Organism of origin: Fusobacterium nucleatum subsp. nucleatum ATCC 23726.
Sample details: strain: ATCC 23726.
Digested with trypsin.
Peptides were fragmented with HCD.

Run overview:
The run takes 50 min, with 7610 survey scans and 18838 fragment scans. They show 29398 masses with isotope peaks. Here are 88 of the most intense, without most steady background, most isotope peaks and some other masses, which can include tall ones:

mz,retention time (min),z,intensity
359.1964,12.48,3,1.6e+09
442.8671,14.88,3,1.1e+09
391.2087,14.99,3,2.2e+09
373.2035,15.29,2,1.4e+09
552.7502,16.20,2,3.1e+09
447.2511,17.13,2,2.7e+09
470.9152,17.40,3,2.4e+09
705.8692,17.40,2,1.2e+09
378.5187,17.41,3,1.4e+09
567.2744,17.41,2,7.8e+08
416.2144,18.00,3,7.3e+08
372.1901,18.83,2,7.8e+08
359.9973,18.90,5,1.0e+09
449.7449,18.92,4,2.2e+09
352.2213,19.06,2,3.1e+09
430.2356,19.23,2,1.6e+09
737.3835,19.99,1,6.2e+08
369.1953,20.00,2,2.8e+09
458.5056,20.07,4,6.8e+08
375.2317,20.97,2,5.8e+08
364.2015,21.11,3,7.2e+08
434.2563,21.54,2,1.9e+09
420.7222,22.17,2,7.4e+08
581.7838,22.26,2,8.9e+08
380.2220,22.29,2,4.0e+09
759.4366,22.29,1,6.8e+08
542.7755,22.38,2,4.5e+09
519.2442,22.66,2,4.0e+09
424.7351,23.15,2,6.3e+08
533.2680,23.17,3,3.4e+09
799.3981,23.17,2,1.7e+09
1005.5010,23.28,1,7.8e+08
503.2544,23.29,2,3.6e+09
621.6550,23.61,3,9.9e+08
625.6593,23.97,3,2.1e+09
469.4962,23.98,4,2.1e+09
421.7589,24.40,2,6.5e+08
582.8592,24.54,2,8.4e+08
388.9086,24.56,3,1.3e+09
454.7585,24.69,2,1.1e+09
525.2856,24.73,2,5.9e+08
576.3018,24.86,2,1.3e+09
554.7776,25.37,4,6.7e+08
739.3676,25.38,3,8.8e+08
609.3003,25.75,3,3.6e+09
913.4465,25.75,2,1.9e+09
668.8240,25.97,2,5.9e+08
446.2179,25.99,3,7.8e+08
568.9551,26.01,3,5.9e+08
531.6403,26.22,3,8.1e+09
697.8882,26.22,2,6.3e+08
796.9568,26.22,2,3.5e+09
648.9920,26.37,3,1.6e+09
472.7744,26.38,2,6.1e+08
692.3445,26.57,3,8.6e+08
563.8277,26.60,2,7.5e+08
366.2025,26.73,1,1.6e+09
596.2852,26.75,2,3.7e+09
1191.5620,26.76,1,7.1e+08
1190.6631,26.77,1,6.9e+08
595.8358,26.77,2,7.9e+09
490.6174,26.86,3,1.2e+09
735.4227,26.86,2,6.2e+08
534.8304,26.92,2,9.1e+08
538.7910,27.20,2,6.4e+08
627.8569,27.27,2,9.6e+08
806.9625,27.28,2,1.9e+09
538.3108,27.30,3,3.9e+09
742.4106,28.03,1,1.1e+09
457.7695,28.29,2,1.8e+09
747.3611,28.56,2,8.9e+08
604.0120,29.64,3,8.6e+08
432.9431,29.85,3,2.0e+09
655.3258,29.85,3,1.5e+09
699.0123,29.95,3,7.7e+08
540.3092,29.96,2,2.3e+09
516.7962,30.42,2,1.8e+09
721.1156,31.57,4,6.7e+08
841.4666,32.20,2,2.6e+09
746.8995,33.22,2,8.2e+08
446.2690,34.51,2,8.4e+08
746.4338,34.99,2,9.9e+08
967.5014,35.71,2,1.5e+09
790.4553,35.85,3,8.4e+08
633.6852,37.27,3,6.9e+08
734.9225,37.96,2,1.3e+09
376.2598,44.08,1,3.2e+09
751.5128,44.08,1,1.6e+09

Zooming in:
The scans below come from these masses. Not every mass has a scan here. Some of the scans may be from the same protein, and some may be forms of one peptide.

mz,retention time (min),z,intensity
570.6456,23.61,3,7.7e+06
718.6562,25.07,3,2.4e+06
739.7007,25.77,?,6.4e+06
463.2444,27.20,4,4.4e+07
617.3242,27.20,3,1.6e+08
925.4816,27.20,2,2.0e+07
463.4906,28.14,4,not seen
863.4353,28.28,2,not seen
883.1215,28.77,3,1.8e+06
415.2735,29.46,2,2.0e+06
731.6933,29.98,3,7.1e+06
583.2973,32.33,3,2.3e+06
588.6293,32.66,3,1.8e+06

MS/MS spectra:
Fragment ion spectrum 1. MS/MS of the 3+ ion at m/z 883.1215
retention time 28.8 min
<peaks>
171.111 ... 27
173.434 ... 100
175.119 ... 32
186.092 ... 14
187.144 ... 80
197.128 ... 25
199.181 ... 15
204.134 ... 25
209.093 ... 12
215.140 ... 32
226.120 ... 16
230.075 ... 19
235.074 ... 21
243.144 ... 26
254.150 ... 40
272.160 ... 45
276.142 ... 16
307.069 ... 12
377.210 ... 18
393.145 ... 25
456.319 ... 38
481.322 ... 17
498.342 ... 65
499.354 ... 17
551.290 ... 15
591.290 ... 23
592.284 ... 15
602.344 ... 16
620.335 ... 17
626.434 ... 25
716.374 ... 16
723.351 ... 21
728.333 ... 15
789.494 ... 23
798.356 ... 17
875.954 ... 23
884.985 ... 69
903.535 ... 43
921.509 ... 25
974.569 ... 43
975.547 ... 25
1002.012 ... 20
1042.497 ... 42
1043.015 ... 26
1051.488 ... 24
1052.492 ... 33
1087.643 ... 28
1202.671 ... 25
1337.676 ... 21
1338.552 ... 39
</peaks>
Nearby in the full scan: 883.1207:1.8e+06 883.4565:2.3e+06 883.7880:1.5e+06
Sequence: TLNKYDGLYTM[Oxidation]EDLANYKPLIR (90%)
Source protein: Glutathione hydrolase proenzyme (ggt, D5REI2)
Matched peaks: 175.119 (y1), 187.144 (a2), 197.128 (b2-18), 215.140 (b2), 481.322 (y4-17), 498.342 (y4), 620.335 (b5), 626.434 (y5), 789.494 (y6), 903.535 (y7), 974.569 (y8), 1051.488 (b9-17), 1087.643 (y9), 1202.671 (y10)

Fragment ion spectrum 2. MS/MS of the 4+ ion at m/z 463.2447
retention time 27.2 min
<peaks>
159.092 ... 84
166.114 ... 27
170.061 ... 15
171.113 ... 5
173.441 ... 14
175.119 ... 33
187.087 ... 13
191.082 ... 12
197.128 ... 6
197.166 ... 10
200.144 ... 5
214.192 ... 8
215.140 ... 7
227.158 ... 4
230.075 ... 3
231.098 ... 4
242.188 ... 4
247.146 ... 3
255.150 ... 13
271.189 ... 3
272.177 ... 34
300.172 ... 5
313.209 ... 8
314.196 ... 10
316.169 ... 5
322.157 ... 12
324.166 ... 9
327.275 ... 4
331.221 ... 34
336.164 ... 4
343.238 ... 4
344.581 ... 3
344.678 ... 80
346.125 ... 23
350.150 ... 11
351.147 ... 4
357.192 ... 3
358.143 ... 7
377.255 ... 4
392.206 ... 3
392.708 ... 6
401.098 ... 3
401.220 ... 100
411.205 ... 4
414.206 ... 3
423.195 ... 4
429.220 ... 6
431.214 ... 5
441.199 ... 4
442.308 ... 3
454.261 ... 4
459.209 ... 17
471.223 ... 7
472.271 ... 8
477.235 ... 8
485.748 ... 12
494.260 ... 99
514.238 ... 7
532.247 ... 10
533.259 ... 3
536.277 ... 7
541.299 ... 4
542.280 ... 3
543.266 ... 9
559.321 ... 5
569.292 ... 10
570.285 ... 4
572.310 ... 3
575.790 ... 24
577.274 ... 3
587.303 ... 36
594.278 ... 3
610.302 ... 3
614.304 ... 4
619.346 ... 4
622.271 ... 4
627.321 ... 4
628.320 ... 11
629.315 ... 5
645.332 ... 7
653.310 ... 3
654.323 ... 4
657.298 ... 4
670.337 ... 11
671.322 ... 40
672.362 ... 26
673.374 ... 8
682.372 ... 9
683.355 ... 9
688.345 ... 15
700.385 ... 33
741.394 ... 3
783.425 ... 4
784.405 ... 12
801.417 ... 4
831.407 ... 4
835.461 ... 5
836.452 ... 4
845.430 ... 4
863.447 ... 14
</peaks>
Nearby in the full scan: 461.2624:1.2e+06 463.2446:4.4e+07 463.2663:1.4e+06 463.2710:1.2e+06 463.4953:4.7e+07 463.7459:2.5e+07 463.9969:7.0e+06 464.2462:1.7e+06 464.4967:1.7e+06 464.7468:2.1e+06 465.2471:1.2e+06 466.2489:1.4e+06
Sequence: KITEDLYWIGANDRR (99%)
Source protein: Metallo-beta-lactamase domain protein (HMPREF0397_1186, D5RDA1)
Matched peaks: 159.092 (imm(W)), 166.114 (y2^2+), 171.113 (internal IG), 175.119 (y1), 197.128 (internal IT-18), 214.192 (a2), 215.140 (internal IT), 230.075 (internal ND), 231.098 (internal TE), 242.188 (b2), 272.177 (internal WI-28), 300.172 (internal WI), 313.209 (y2-18), 314.196 (y2-17), 316.169 (y5^2+), 322.157 (internal YW-28), 331.221 (y2), 336.164 (y6-17^2+), 343.238 (b3), 344.678 (y6^2+), 346.125 (internal TED), 350.150 (internal YW), 357.192 (internal WIG), 392.708 (y7-17^2+), 401.220 (y7^2+), 429.220 (y3-17), 454.261 (b4-18), 459.209 (internal ITED), 472.271 (b4), 485.748 (y8-17^2+), 494.260 (y8^2+), 542.280 (y4-18), 543.266 (y4-17), 569.292 (b5-18), 570.285 (b5-17), 575.790 (y9^2+), 587.303 (b5), 614.304 (y5-17), 670.337 (y6-18), 671.322 (y6-17), 682.372 (b6-18), 683.355 (b6-17), 688.345 (y6), 700.385 (b6), 783.425 (y7-18), 784.405 (y7-17), 801.417 (y7), 835.461 (a7), 845.430 (b7-18), 863.447 (b7)

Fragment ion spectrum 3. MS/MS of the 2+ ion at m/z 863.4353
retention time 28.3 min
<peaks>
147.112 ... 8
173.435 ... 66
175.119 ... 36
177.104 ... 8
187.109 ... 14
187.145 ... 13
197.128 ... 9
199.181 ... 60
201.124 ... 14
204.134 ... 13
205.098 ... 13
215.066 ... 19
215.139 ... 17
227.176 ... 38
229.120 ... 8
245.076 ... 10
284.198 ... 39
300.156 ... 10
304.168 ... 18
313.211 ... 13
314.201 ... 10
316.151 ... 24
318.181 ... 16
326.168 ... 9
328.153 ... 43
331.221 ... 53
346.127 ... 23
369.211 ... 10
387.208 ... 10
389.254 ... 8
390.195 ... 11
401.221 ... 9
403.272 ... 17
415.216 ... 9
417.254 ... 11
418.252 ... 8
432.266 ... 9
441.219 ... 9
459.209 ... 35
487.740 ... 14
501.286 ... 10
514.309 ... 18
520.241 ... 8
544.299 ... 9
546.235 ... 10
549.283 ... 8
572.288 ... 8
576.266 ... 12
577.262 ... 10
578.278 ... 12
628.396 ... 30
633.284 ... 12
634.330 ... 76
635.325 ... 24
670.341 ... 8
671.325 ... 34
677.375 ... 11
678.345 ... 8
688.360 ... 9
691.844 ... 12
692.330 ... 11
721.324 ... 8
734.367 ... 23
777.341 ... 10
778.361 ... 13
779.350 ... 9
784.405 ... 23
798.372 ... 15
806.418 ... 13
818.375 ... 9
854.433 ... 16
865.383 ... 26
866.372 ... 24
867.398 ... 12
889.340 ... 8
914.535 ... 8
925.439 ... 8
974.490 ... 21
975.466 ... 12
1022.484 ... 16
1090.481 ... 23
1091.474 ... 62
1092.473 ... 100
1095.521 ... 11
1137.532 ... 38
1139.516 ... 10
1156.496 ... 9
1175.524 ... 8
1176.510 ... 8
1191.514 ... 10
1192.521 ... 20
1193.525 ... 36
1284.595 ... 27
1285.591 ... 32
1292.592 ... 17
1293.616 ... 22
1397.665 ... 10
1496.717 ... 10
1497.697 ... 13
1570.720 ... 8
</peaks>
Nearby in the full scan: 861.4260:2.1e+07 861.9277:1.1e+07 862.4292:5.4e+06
Relative to scan 2, the neutral mass is about 124.09 Da lighter. Recurring here: that scan's y1, y2, y6 and y7^2+.
Sequence: ITEDLYW[Trp->Kynurenin]IGANDRR (90%)
Source protein: Metallo-beta-lactamase domain protein (HMPREF0397_1186, D5RDA1)
Matched peaks: 175.119 (y1), 187.145 (a2), 197.128 (b2-18), 215.139 (b2), 313.211 (y2-18), 326.168 (b3-18), 331.221 (y2), 346.127 (internal TED), 401.221 (y7^2+), 459.209 (b4), 487.740 (y8-17^2+), 544.299 (a5), 572.288 (b5), 634.330 (y10^2+), 670.341 (y6-18), 671.325 (y6-17), 688.360 (y6), 691.844 (y11^2+), 784.405 (y7-17), 798.372 (y13-17^2+), 854.433 (parent-18^2+), 925.439 (b7), 974.490 (y8-17), 1095.521 (b9), 1137.532 (y9-17)

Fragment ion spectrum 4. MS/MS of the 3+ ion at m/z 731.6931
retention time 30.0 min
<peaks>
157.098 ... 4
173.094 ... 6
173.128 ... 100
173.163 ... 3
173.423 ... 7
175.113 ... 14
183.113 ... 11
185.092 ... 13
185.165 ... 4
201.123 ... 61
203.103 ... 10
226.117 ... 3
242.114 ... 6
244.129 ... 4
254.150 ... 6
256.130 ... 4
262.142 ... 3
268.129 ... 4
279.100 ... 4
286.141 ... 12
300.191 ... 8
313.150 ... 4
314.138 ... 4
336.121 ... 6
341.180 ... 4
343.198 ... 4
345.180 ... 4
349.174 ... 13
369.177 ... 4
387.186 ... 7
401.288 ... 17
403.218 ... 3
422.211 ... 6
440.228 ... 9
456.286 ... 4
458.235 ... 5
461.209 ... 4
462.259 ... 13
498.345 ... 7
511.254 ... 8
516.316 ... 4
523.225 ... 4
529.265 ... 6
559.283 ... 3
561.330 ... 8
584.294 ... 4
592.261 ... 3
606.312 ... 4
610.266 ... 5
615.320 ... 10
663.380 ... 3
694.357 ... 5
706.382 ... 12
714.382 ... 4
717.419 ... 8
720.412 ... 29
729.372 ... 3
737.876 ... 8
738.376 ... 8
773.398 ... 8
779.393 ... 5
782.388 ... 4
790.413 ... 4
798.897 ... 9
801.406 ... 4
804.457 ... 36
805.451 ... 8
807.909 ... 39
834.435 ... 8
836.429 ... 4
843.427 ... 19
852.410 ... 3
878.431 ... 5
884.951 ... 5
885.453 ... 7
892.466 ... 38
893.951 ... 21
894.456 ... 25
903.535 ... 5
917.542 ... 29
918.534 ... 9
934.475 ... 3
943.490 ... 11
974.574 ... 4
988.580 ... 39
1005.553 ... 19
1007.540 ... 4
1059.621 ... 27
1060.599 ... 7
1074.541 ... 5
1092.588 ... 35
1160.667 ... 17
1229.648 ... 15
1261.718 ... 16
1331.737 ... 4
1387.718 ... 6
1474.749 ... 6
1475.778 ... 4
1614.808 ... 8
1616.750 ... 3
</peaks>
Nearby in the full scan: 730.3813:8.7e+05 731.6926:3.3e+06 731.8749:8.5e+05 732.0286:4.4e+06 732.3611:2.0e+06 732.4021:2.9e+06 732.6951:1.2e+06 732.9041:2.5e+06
Sequence: YDGLYTM[Oxidation]EDLANYKPLIR as its M+2 isotope (30%)
Source protein: Glutathione hydrolase proenzyme (ggt, D5REI2), if the peptide is right
Matched peaks: 279.100 (b2), 336.121 (b3), 401.288 (y3), 498.345 (y4), 790.413 (y13^2+), 903.535 (y7), 974.574 (y8), 1331.737 (y11)

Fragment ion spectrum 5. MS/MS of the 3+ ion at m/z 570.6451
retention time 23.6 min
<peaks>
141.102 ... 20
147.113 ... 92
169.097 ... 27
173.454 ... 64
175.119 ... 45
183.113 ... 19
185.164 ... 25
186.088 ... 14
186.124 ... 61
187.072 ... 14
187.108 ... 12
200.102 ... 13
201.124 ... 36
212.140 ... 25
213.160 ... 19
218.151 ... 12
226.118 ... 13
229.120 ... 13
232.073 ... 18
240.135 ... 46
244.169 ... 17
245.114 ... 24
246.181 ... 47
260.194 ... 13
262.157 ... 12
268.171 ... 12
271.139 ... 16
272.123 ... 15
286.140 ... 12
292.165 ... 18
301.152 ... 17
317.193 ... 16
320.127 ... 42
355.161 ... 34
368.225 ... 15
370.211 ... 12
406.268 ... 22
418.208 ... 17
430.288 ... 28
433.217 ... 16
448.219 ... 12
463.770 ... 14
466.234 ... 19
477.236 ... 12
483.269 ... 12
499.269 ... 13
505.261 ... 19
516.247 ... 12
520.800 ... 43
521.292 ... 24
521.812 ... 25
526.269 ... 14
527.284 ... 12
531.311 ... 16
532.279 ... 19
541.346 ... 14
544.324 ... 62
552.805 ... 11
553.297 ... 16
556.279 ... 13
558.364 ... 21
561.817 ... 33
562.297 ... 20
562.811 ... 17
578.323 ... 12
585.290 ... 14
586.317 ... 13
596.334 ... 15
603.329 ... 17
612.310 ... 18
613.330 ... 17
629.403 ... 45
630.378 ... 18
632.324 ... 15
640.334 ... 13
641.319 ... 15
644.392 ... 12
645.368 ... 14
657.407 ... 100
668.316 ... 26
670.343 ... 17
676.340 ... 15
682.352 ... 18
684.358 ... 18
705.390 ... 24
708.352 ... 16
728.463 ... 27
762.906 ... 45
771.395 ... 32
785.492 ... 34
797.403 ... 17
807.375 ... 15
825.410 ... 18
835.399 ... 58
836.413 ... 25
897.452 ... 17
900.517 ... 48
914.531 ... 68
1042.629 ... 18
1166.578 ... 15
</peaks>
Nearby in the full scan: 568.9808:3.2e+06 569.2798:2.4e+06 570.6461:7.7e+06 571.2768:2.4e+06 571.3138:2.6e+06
Sequence: GKDGFYKGEVAQAIVK (99%)
Source protein: Glutathione hydrolase proenzyme (ggt, D5REI2)
Matched peaks: 147.113 (y1), 169.097 (b2-17), 186.124 (b2), 246.181 (y2), 271.139 (internal AQA), 286.140 (internal GEV), 301.152 (b3), 320.127 (internal DGF), 370.211 (internal VAQA), 418.208 (b8-18^2+), 448.219 (internal KDGF), 521.812 (y10^2+), 558.364 (y5), 629.403 (y6), 668.316 (b6), 676.340 (b13^2+), 705.390 (y13^2+), 728.463 (y7), 762.906 (y14^2+), 835.399 (b8-18), 914.531 (y9), 1042.629 (y10)

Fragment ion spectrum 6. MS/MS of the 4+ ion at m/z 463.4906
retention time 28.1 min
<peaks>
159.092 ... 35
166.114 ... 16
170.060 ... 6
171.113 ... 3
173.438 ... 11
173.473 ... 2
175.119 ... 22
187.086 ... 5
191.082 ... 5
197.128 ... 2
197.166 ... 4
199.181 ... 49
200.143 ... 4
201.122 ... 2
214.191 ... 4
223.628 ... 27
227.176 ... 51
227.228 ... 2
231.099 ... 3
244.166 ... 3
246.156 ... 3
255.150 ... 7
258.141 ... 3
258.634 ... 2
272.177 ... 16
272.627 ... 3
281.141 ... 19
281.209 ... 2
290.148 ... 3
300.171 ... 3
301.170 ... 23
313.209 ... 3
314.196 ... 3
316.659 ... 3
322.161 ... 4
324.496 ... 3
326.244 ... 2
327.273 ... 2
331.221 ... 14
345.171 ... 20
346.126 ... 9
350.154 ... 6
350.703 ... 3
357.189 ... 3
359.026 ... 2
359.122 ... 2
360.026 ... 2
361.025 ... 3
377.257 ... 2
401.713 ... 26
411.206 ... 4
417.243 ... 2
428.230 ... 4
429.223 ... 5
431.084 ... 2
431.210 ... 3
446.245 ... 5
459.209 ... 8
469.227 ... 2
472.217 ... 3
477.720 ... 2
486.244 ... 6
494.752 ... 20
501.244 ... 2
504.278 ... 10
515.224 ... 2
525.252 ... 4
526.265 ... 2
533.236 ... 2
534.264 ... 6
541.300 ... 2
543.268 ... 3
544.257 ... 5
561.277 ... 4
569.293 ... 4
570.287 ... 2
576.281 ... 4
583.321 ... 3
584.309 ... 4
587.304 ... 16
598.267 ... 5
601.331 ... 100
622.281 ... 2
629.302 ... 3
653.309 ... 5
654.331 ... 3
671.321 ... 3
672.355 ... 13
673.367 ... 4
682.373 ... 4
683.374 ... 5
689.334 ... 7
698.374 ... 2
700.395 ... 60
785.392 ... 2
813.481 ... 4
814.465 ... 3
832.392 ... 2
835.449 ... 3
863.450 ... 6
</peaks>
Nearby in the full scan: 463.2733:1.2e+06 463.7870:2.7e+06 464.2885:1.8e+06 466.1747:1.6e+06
Against scan 2, this peptide measures about 0.98 Da heavier. Recurring here: scan 2's b5, b6, b7, y1, y2 and y2^2+. Shifted by that mass, divided by the ion's charge: that scan's y5^2+ to 316.659, y6 to 689.334, y6^2+ to 345.171, y7^2+ to 401.713, y8^2+ to 494.752.
Sequence: KITEDLYWIGAN[Deamidated]DRR (99%)
Source protein: Metallo-beta-lactamase domain protein (HMPREF0397_1186, D5RDA1)
Matched peaks: 159.092 (imm(W)), 166.114 (y2^2+), 171.113 (internal IG), 175.119 (y1), 214.191 (a2), 223.628 (y3^2+), 231.099 (internal TE), 272.177 (internal WI-28), 272.627 (y4-17^2+), 281.141 (y4^2+), 300.171 (internal WI), 313.209 (y2-18), 314.196 (y2-17), 316.659 (y5^2+), 331.221 (y2), 345.171 (y6^2+), 346.126 (internal TED), 350.154 (internal YW), 359.122 (internal GAN[Deamidated]D), 401.713 (y7^2+), 428.230 (internal WIGA), 429.223 (y3-17), 446.245 (y3), 459.209 (internal ITED), 486.244 (y8-17^2+), 494.752 (y8^2+), 543.268 (y4-18), 561.277 (y4), 569.293 (b5-18), 576.281 (y9^2+), 587.304 (b5), 671.321 (y6-18), 682.373 (b6-18), 689.334 (y6), 700.395 (b6), 785.392 (y7-17), 863.450 (b7)

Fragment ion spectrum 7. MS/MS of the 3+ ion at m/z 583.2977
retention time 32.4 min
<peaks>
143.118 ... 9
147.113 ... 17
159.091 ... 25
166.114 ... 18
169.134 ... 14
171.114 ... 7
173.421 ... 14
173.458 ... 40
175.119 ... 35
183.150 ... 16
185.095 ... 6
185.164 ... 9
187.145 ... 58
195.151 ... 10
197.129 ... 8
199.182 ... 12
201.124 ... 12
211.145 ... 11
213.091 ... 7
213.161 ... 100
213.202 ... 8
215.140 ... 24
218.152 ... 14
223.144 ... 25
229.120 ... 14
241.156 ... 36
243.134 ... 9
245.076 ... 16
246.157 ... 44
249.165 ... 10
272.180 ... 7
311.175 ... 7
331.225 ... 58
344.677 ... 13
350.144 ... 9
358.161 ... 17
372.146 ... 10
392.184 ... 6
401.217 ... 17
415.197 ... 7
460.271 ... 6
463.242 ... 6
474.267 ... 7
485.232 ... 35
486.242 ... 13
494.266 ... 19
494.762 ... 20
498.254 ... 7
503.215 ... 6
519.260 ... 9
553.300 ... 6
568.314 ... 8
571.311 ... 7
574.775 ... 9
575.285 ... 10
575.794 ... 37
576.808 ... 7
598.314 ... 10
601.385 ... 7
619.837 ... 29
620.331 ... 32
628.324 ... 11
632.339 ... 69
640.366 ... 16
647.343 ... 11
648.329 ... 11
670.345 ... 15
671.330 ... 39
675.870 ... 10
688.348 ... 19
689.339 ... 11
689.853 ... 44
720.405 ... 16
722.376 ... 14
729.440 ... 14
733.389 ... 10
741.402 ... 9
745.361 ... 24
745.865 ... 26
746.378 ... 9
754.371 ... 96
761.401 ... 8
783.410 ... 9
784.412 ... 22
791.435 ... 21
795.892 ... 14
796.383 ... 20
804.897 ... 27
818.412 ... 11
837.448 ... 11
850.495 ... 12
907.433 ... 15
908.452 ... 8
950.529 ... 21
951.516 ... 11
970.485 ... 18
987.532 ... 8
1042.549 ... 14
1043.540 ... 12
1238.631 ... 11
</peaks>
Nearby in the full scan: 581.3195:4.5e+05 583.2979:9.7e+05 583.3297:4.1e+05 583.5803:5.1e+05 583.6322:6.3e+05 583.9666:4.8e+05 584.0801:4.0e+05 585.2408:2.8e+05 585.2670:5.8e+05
Compared with scan 3, this peptide measures about 22.02 Da heavier. Recurring here: that scan's y1, y2, y6 and y7^2+.
Sequence: [Delta:H(2)C(2)]-ITEDLYWIGANDRR (90%)
Source protein: Metallo-beta-lactamase domain protein (HMPREF0397_1186, D5RDA1)
Matched peaks: 143.118 (internal IG-28), 159.091 (imm(W)), 166.114 (y2^2+), 171.114 (internal IG), 175.119 (y1), 201.124 (internal DL-28), 213.161 (a2), 223.144 (b2-18), 229.120 (internal DL), 241.156 (b2), 245.076 (internal ED), 331.225 (y2), 344.677 (y6^2+), 358.161 (internal EDL), 392.184 (internal DLY), 401.217 (y7^2+), 485.232 (b4), 494.266 (y8^2+), 575.794 (y9^2+), 598.314 (b5), 632.339 (y10^2+), 670.345 (y6-18), 671.330 (y6-17), 688.348 (y6), 689.853 (y11^2+), 745.361 (y12-18^2+), 745.865 (y12-17^2+), 754.371 (y12^2+), 783.410 (y7-18), 784.412 (y7-17), 795.892 (y13-18^2+), 796.383 (y13-17^2+), 804.897 (y13^2+), 970.485 (y8-17), 987.532 (y8), 1042.549 (b8-18)

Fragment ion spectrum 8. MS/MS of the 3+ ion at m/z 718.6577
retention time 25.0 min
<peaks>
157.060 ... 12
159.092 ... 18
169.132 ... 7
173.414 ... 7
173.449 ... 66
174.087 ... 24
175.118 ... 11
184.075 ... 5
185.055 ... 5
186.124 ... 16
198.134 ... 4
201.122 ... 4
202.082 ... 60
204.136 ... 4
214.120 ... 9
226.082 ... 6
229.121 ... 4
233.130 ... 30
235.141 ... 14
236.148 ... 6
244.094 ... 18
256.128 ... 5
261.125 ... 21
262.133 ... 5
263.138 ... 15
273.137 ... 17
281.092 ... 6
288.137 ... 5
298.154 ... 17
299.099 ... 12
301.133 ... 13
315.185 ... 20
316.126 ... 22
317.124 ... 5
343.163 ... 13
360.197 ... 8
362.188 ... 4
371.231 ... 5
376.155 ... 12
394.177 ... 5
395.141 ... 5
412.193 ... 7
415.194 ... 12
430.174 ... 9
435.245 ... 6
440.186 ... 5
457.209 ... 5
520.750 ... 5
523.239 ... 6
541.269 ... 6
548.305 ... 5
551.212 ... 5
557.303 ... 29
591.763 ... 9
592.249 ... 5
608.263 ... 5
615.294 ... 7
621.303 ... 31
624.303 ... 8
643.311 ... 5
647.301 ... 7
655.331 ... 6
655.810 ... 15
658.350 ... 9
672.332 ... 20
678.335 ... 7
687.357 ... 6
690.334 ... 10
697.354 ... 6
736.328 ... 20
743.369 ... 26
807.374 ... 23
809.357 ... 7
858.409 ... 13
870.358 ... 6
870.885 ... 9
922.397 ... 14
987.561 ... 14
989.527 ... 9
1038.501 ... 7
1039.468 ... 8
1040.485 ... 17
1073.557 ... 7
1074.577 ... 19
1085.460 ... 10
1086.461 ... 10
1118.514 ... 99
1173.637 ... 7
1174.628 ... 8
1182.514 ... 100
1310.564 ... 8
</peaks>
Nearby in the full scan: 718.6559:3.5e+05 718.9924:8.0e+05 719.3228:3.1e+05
Sequence: NSNVENWKPYDAN[Deamidated]GEM[Oxidation]IR (99%)
Source protein: Glutathione hydrolase proenzyme (ggt, D5REI2)
Matched peaks: 159.092 (imm(W)), 174.087 (a2), 175.118 (y1), 184.075 (b2-18), 185.055 (b2-17), 202.082 (b2), 244.094 (internal AN[Deamidated]G), 299.099 (b3-17), 316.126 (b3), 343.163 (internal NVE), 376.155 (internal PYD), 415.194 (b4), 430.174 (internal ENW), 435.245 (y3), 557.303 (y5-64), 591.763 (y10^2+), 621.303 (y5), 647.301 (y11-17^2+), 655.810 (y11^2+), 672.332 (y6-64), 736.328 (y6), 743.369 (y7-64), 807.374 (y7), 922.397 (y8), 1085.460 (y9), 1086.461 (y9 M+1), 1118.514 (y10-64), 1182.514 (y10)

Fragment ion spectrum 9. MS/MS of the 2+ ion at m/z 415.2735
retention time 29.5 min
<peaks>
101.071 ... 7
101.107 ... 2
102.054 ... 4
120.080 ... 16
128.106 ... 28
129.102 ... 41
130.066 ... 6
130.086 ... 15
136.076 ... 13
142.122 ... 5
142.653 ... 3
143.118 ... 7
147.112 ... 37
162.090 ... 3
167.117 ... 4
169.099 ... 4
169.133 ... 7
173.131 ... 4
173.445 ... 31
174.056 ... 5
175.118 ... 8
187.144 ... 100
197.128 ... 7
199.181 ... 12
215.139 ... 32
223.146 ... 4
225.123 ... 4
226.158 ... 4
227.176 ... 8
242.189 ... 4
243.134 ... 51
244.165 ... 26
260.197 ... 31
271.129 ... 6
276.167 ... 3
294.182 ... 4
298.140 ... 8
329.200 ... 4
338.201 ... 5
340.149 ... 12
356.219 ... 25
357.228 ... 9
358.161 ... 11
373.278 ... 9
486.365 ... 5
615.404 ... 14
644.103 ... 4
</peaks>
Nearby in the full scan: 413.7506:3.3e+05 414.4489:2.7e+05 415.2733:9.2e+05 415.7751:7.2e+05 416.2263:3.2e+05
Sequence: TLEIIIK (95%)
Source protein: Glutathione hydrolase proenzyme (ggt, D5REI2)
Matched peaks: 101.107 (imm(K)), 102.054 (imm(E)), 129.102 (y1-18), 130.086 (y1-17), 147.112 (y1), 187.144 (a2), 197.128 (b2-18), 215.139 (b2), 260.197 (y2), 356.219 (internal LEI), 373.278 (y3), 486.365 (y4), 615.404 (y5)

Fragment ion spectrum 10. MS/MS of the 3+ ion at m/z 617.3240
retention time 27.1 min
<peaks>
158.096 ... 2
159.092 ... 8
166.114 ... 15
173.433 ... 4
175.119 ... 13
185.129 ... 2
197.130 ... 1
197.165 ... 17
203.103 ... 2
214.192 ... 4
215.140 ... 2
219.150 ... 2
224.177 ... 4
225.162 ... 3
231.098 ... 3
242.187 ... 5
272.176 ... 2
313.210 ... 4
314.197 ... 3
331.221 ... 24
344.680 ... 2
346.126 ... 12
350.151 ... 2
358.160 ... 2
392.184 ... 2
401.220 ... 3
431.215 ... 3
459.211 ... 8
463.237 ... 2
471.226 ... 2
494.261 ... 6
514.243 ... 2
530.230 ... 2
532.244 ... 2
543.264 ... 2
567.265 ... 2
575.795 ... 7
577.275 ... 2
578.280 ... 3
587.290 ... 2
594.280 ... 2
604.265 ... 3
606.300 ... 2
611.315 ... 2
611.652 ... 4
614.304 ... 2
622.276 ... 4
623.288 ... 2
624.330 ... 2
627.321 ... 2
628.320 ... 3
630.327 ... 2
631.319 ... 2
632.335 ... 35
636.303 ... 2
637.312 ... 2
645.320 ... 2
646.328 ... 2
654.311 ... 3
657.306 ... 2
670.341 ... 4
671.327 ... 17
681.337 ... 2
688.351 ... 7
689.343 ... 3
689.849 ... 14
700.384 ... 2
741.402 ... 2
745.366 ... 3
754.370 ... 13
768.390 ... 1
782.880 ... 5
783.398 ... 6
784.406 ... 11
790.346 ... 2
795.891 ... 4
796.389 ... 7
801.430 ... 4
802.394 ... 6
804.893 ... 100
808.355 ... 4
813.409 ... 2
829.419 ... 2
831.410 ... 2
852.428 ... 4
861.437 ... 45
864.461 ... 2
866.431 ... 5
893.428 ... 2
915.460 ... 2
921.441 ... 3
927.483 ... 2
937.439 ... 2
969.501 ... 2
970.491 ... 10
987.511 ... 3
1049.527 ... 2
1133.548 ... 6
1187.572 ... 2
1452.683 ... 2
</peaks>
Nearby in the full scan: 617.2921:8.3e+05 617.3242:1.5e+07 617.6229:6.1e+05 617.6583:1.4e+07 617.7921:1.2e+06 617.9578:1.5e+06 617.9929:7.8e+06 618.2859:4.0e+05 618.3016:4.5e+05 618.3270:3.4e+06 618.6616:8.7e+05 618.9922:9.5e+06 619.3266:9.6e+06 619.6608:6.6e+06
Same neutral mass as scan 2, at another charge and at about the same time. The peaks in common include that scan's y2, y2^2+, y6, y6^2+, y7, y7^2+, y8^2+ and y9^2+.
Sequence: KITEDLYWIGANDRR (99%)
Source protein: Metallo-beta-lactamase domain protein (HMPREF0397_1186, D5RDA1)
Matched peaks: 159.092 (imm(W)), 166.114 (y2^2+), 175.119 (y1), 197.130 (internal IT-18), 203.103 (internal TE-28), 214.192 (a2), 215.140 (internal IT), 224.177 (b2-18), 225.162 (b2-17), 231.098 (internal TE), 242.187 (b2), 313.210 (y2-18), 314.197 (y2-17), 331.221 (y2), 344.680 (y6^2+), 346.126 (internal TED), 350.151 (internal YW), 358.160 (internal EDL), 392.184 (internal DLY), 401.220 (y7^2+), 459.211 (internal ITED), 463.237 (internal LYW), 494.261 (y8^2+), 543.264 (y4-17), 575.795 (y9^2+), 611.315 (parent-18^3+), 611.652 (parent-17^3+), 614.304 (y5-17), 632.335 (y10^2+), 670.341 (y6-18), 671.327 (y6-17), 681.337 (y11-17^2+), 688.351 (y6), 689.849 (y11^2+), 700.384 (b6), 745.366 (y12-18^2+), 754.370 (y12^2+), 784.406 (y7-17), 795.891 (y13-18^2+), 796.389 (y13-17^2+), 801.430 (y7), 804.893 (y13^2+), 829.419 (b14-18^2+), 852.428 (y14-18^2+), 861.437 (y14^2+), 969.501 (y8-18), 970.491 (y8-17), 987.511 (y8), 1049.527 (b8), 1133.548 (y9-17)

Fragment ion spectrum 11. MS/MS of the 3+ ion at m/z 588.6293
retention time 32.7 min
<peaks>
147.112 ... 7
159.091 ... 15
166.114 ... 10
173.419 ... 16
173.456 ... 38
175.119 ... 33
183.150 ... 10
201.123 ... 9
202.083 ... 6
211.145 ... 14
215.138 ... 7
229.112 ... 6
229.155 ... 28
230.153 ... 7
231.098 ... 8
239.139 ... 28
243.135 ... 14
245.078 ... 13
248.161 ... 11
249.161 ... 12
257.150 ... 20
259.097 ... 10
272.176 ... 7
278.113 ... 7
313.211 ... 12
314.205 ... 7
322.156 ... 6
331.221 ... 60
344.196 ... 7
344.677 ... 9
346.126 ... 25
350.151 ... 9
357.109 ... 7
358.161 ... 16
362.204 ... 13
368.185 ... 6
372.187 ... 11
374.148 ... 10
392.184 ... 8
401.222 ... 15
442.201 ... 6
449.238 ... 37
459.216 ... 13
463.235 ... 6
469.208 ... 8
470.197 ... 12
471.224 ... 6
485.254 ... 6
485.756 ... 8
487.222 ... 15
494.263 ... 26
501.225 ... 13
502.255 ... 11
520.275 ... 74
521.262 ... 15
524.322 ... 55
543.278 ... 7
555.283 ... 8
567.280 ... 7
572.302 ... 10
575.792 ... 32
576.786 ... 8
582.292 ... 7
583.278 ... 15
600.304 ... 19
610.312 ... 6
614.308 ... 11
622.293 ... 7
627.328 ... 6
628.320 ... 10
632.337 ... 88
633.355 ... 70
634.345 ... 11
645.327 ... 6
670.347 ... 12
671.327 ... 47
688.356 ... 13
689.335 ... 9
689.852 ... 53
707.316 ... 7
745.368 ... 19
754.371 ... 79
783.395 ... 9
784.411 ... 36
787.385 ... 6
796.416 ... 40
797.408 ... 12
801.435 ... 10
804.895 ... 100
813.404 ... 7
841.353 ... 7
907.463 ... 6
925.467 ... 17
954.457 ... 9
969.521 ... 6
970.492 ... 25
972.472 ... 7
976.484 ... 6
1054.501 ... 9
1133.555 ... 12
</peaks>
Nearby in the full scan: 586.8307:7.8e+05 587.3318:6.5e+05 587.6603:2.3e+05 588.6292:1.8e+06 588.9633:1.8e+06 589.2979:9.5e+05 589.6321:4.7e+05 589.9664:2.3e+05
Relative to scan 7, the neutral mass is about 15.99 Da heavier. Recurring here: scan 7's y6^2+, y7^2+, y8^2+, y9^2+, y10^2+, y11^2+, y12^2+ and y13^2+. Moved by the same mass: that scan's b2 to 257.150, b4 to 501.225, b5 to 614.308.
Sequence: [Acetyl]-ITEDLYWIGANDRR (85%)
Source protein: Metallo-beta-lactamase domain protein (HMPREF0397_1186, D5RDA1)
Matched peaks: 159.091 (imm(W)), 166.114 (y2^2+), 175.119 (y1), 229.155 (a2), 231.098 (internal TE), 239.139 (b2-18), 245.078 (internal ED), 257.150 (b2), 313.211 (y2-18), 322.156 (internal YW-28), 331.221 (y2), 344.677 (y6^2+), 346.126 (internal TED), 350.151 (internal YW), 358.161 (internal EDL), 368.185 (b3-18), 392.184 (internal DLY), 401.222 (y7^2+), 463.235 (internal LYW), 485.254 (y8-18^2+), 485.756 (y8-17^2+), 494.263 (y8^2+), 501.225 (b4), 567.280 (y9-17^2+), 575.792 (y9^2+), 614.308 (b5), 632.337 (y10^2+), 670.347 (y6-18), 671.327 (y6-17), 688.356 (y6), 689.852 (y11^2+), 745.368 (y12-18^2+), 754.371 (y12^2+), 784.411 (y7-17), 801.435 (y7), 804.895 (y13^2+), 970.492 (y8-17), 1133.555 (b9)

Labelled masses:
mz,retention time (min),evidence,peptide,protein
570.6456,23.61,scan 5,GKDGFYKGEVAQAIVK,ggt
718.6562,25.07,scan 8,NSNVENWKPYDAN[Deamidated]GEM[Oxidation]IR,ggt
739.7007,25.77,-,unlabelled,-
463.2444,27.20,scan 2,KITEDLYWIGANDRR,Metallo-beta-lactamase domain protein (D5RDA1)
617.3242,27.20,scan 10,KITEDLYWIGANDRR,Metallo-beta-lactamase domain protein (D5RDA1)
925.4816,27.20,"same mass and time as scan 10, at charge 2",KITEDLYWIGANDRR,Metallo-beta-lactamase domain protein (D5RDA1)
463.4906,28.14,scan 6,KITEDLYWIGAN[Deamidated]DRR,Metallo-beta-lactamase domain protein (D5RDA1)
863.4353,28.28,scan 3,ITEDLYW[Trp->Kynurenin]IGANDRR,Metallo-beta-lactamase domain protein (D5RDA1)
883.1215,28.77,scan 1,TLNKYDGLYTM[Oxidation]EDLANYKPLIR,ggt
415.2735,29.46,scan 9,TLEIIIK,ggt
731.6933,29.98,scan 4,YDGLYTM[Oxidation]EDLANYKPLIR as its M+2 isotope (only a guess),"ggt, if the peptide is right"
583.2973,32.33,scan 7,[Delta:H(2)C(2)]-ITEDLYWIGANDRR,Metallo-beta-lactamase domain protein (D5RDA1)
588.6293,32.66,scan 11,[Acetyl]-ITEDLYWIGANDRR,Metallo-beta-lactamase domain protein (D5RDA1)

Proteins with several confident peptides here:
- Scans 1, 5, 8 and 9: 4 peptides of Glutathione hydrolase proenzyme (ggt, D5REI2). These scans cover residues 30-47, 240-246 and 248-285 of its 579 residues. Scan 4 may belong here too.
- Scans 2, 3, 6, 7, 10 and 11: 2 peptides of Metallo-beta-lactamase domain protein (HMPREF0397_1186, D5RDA1). These scans cover residues 6-20 of its 405 residues.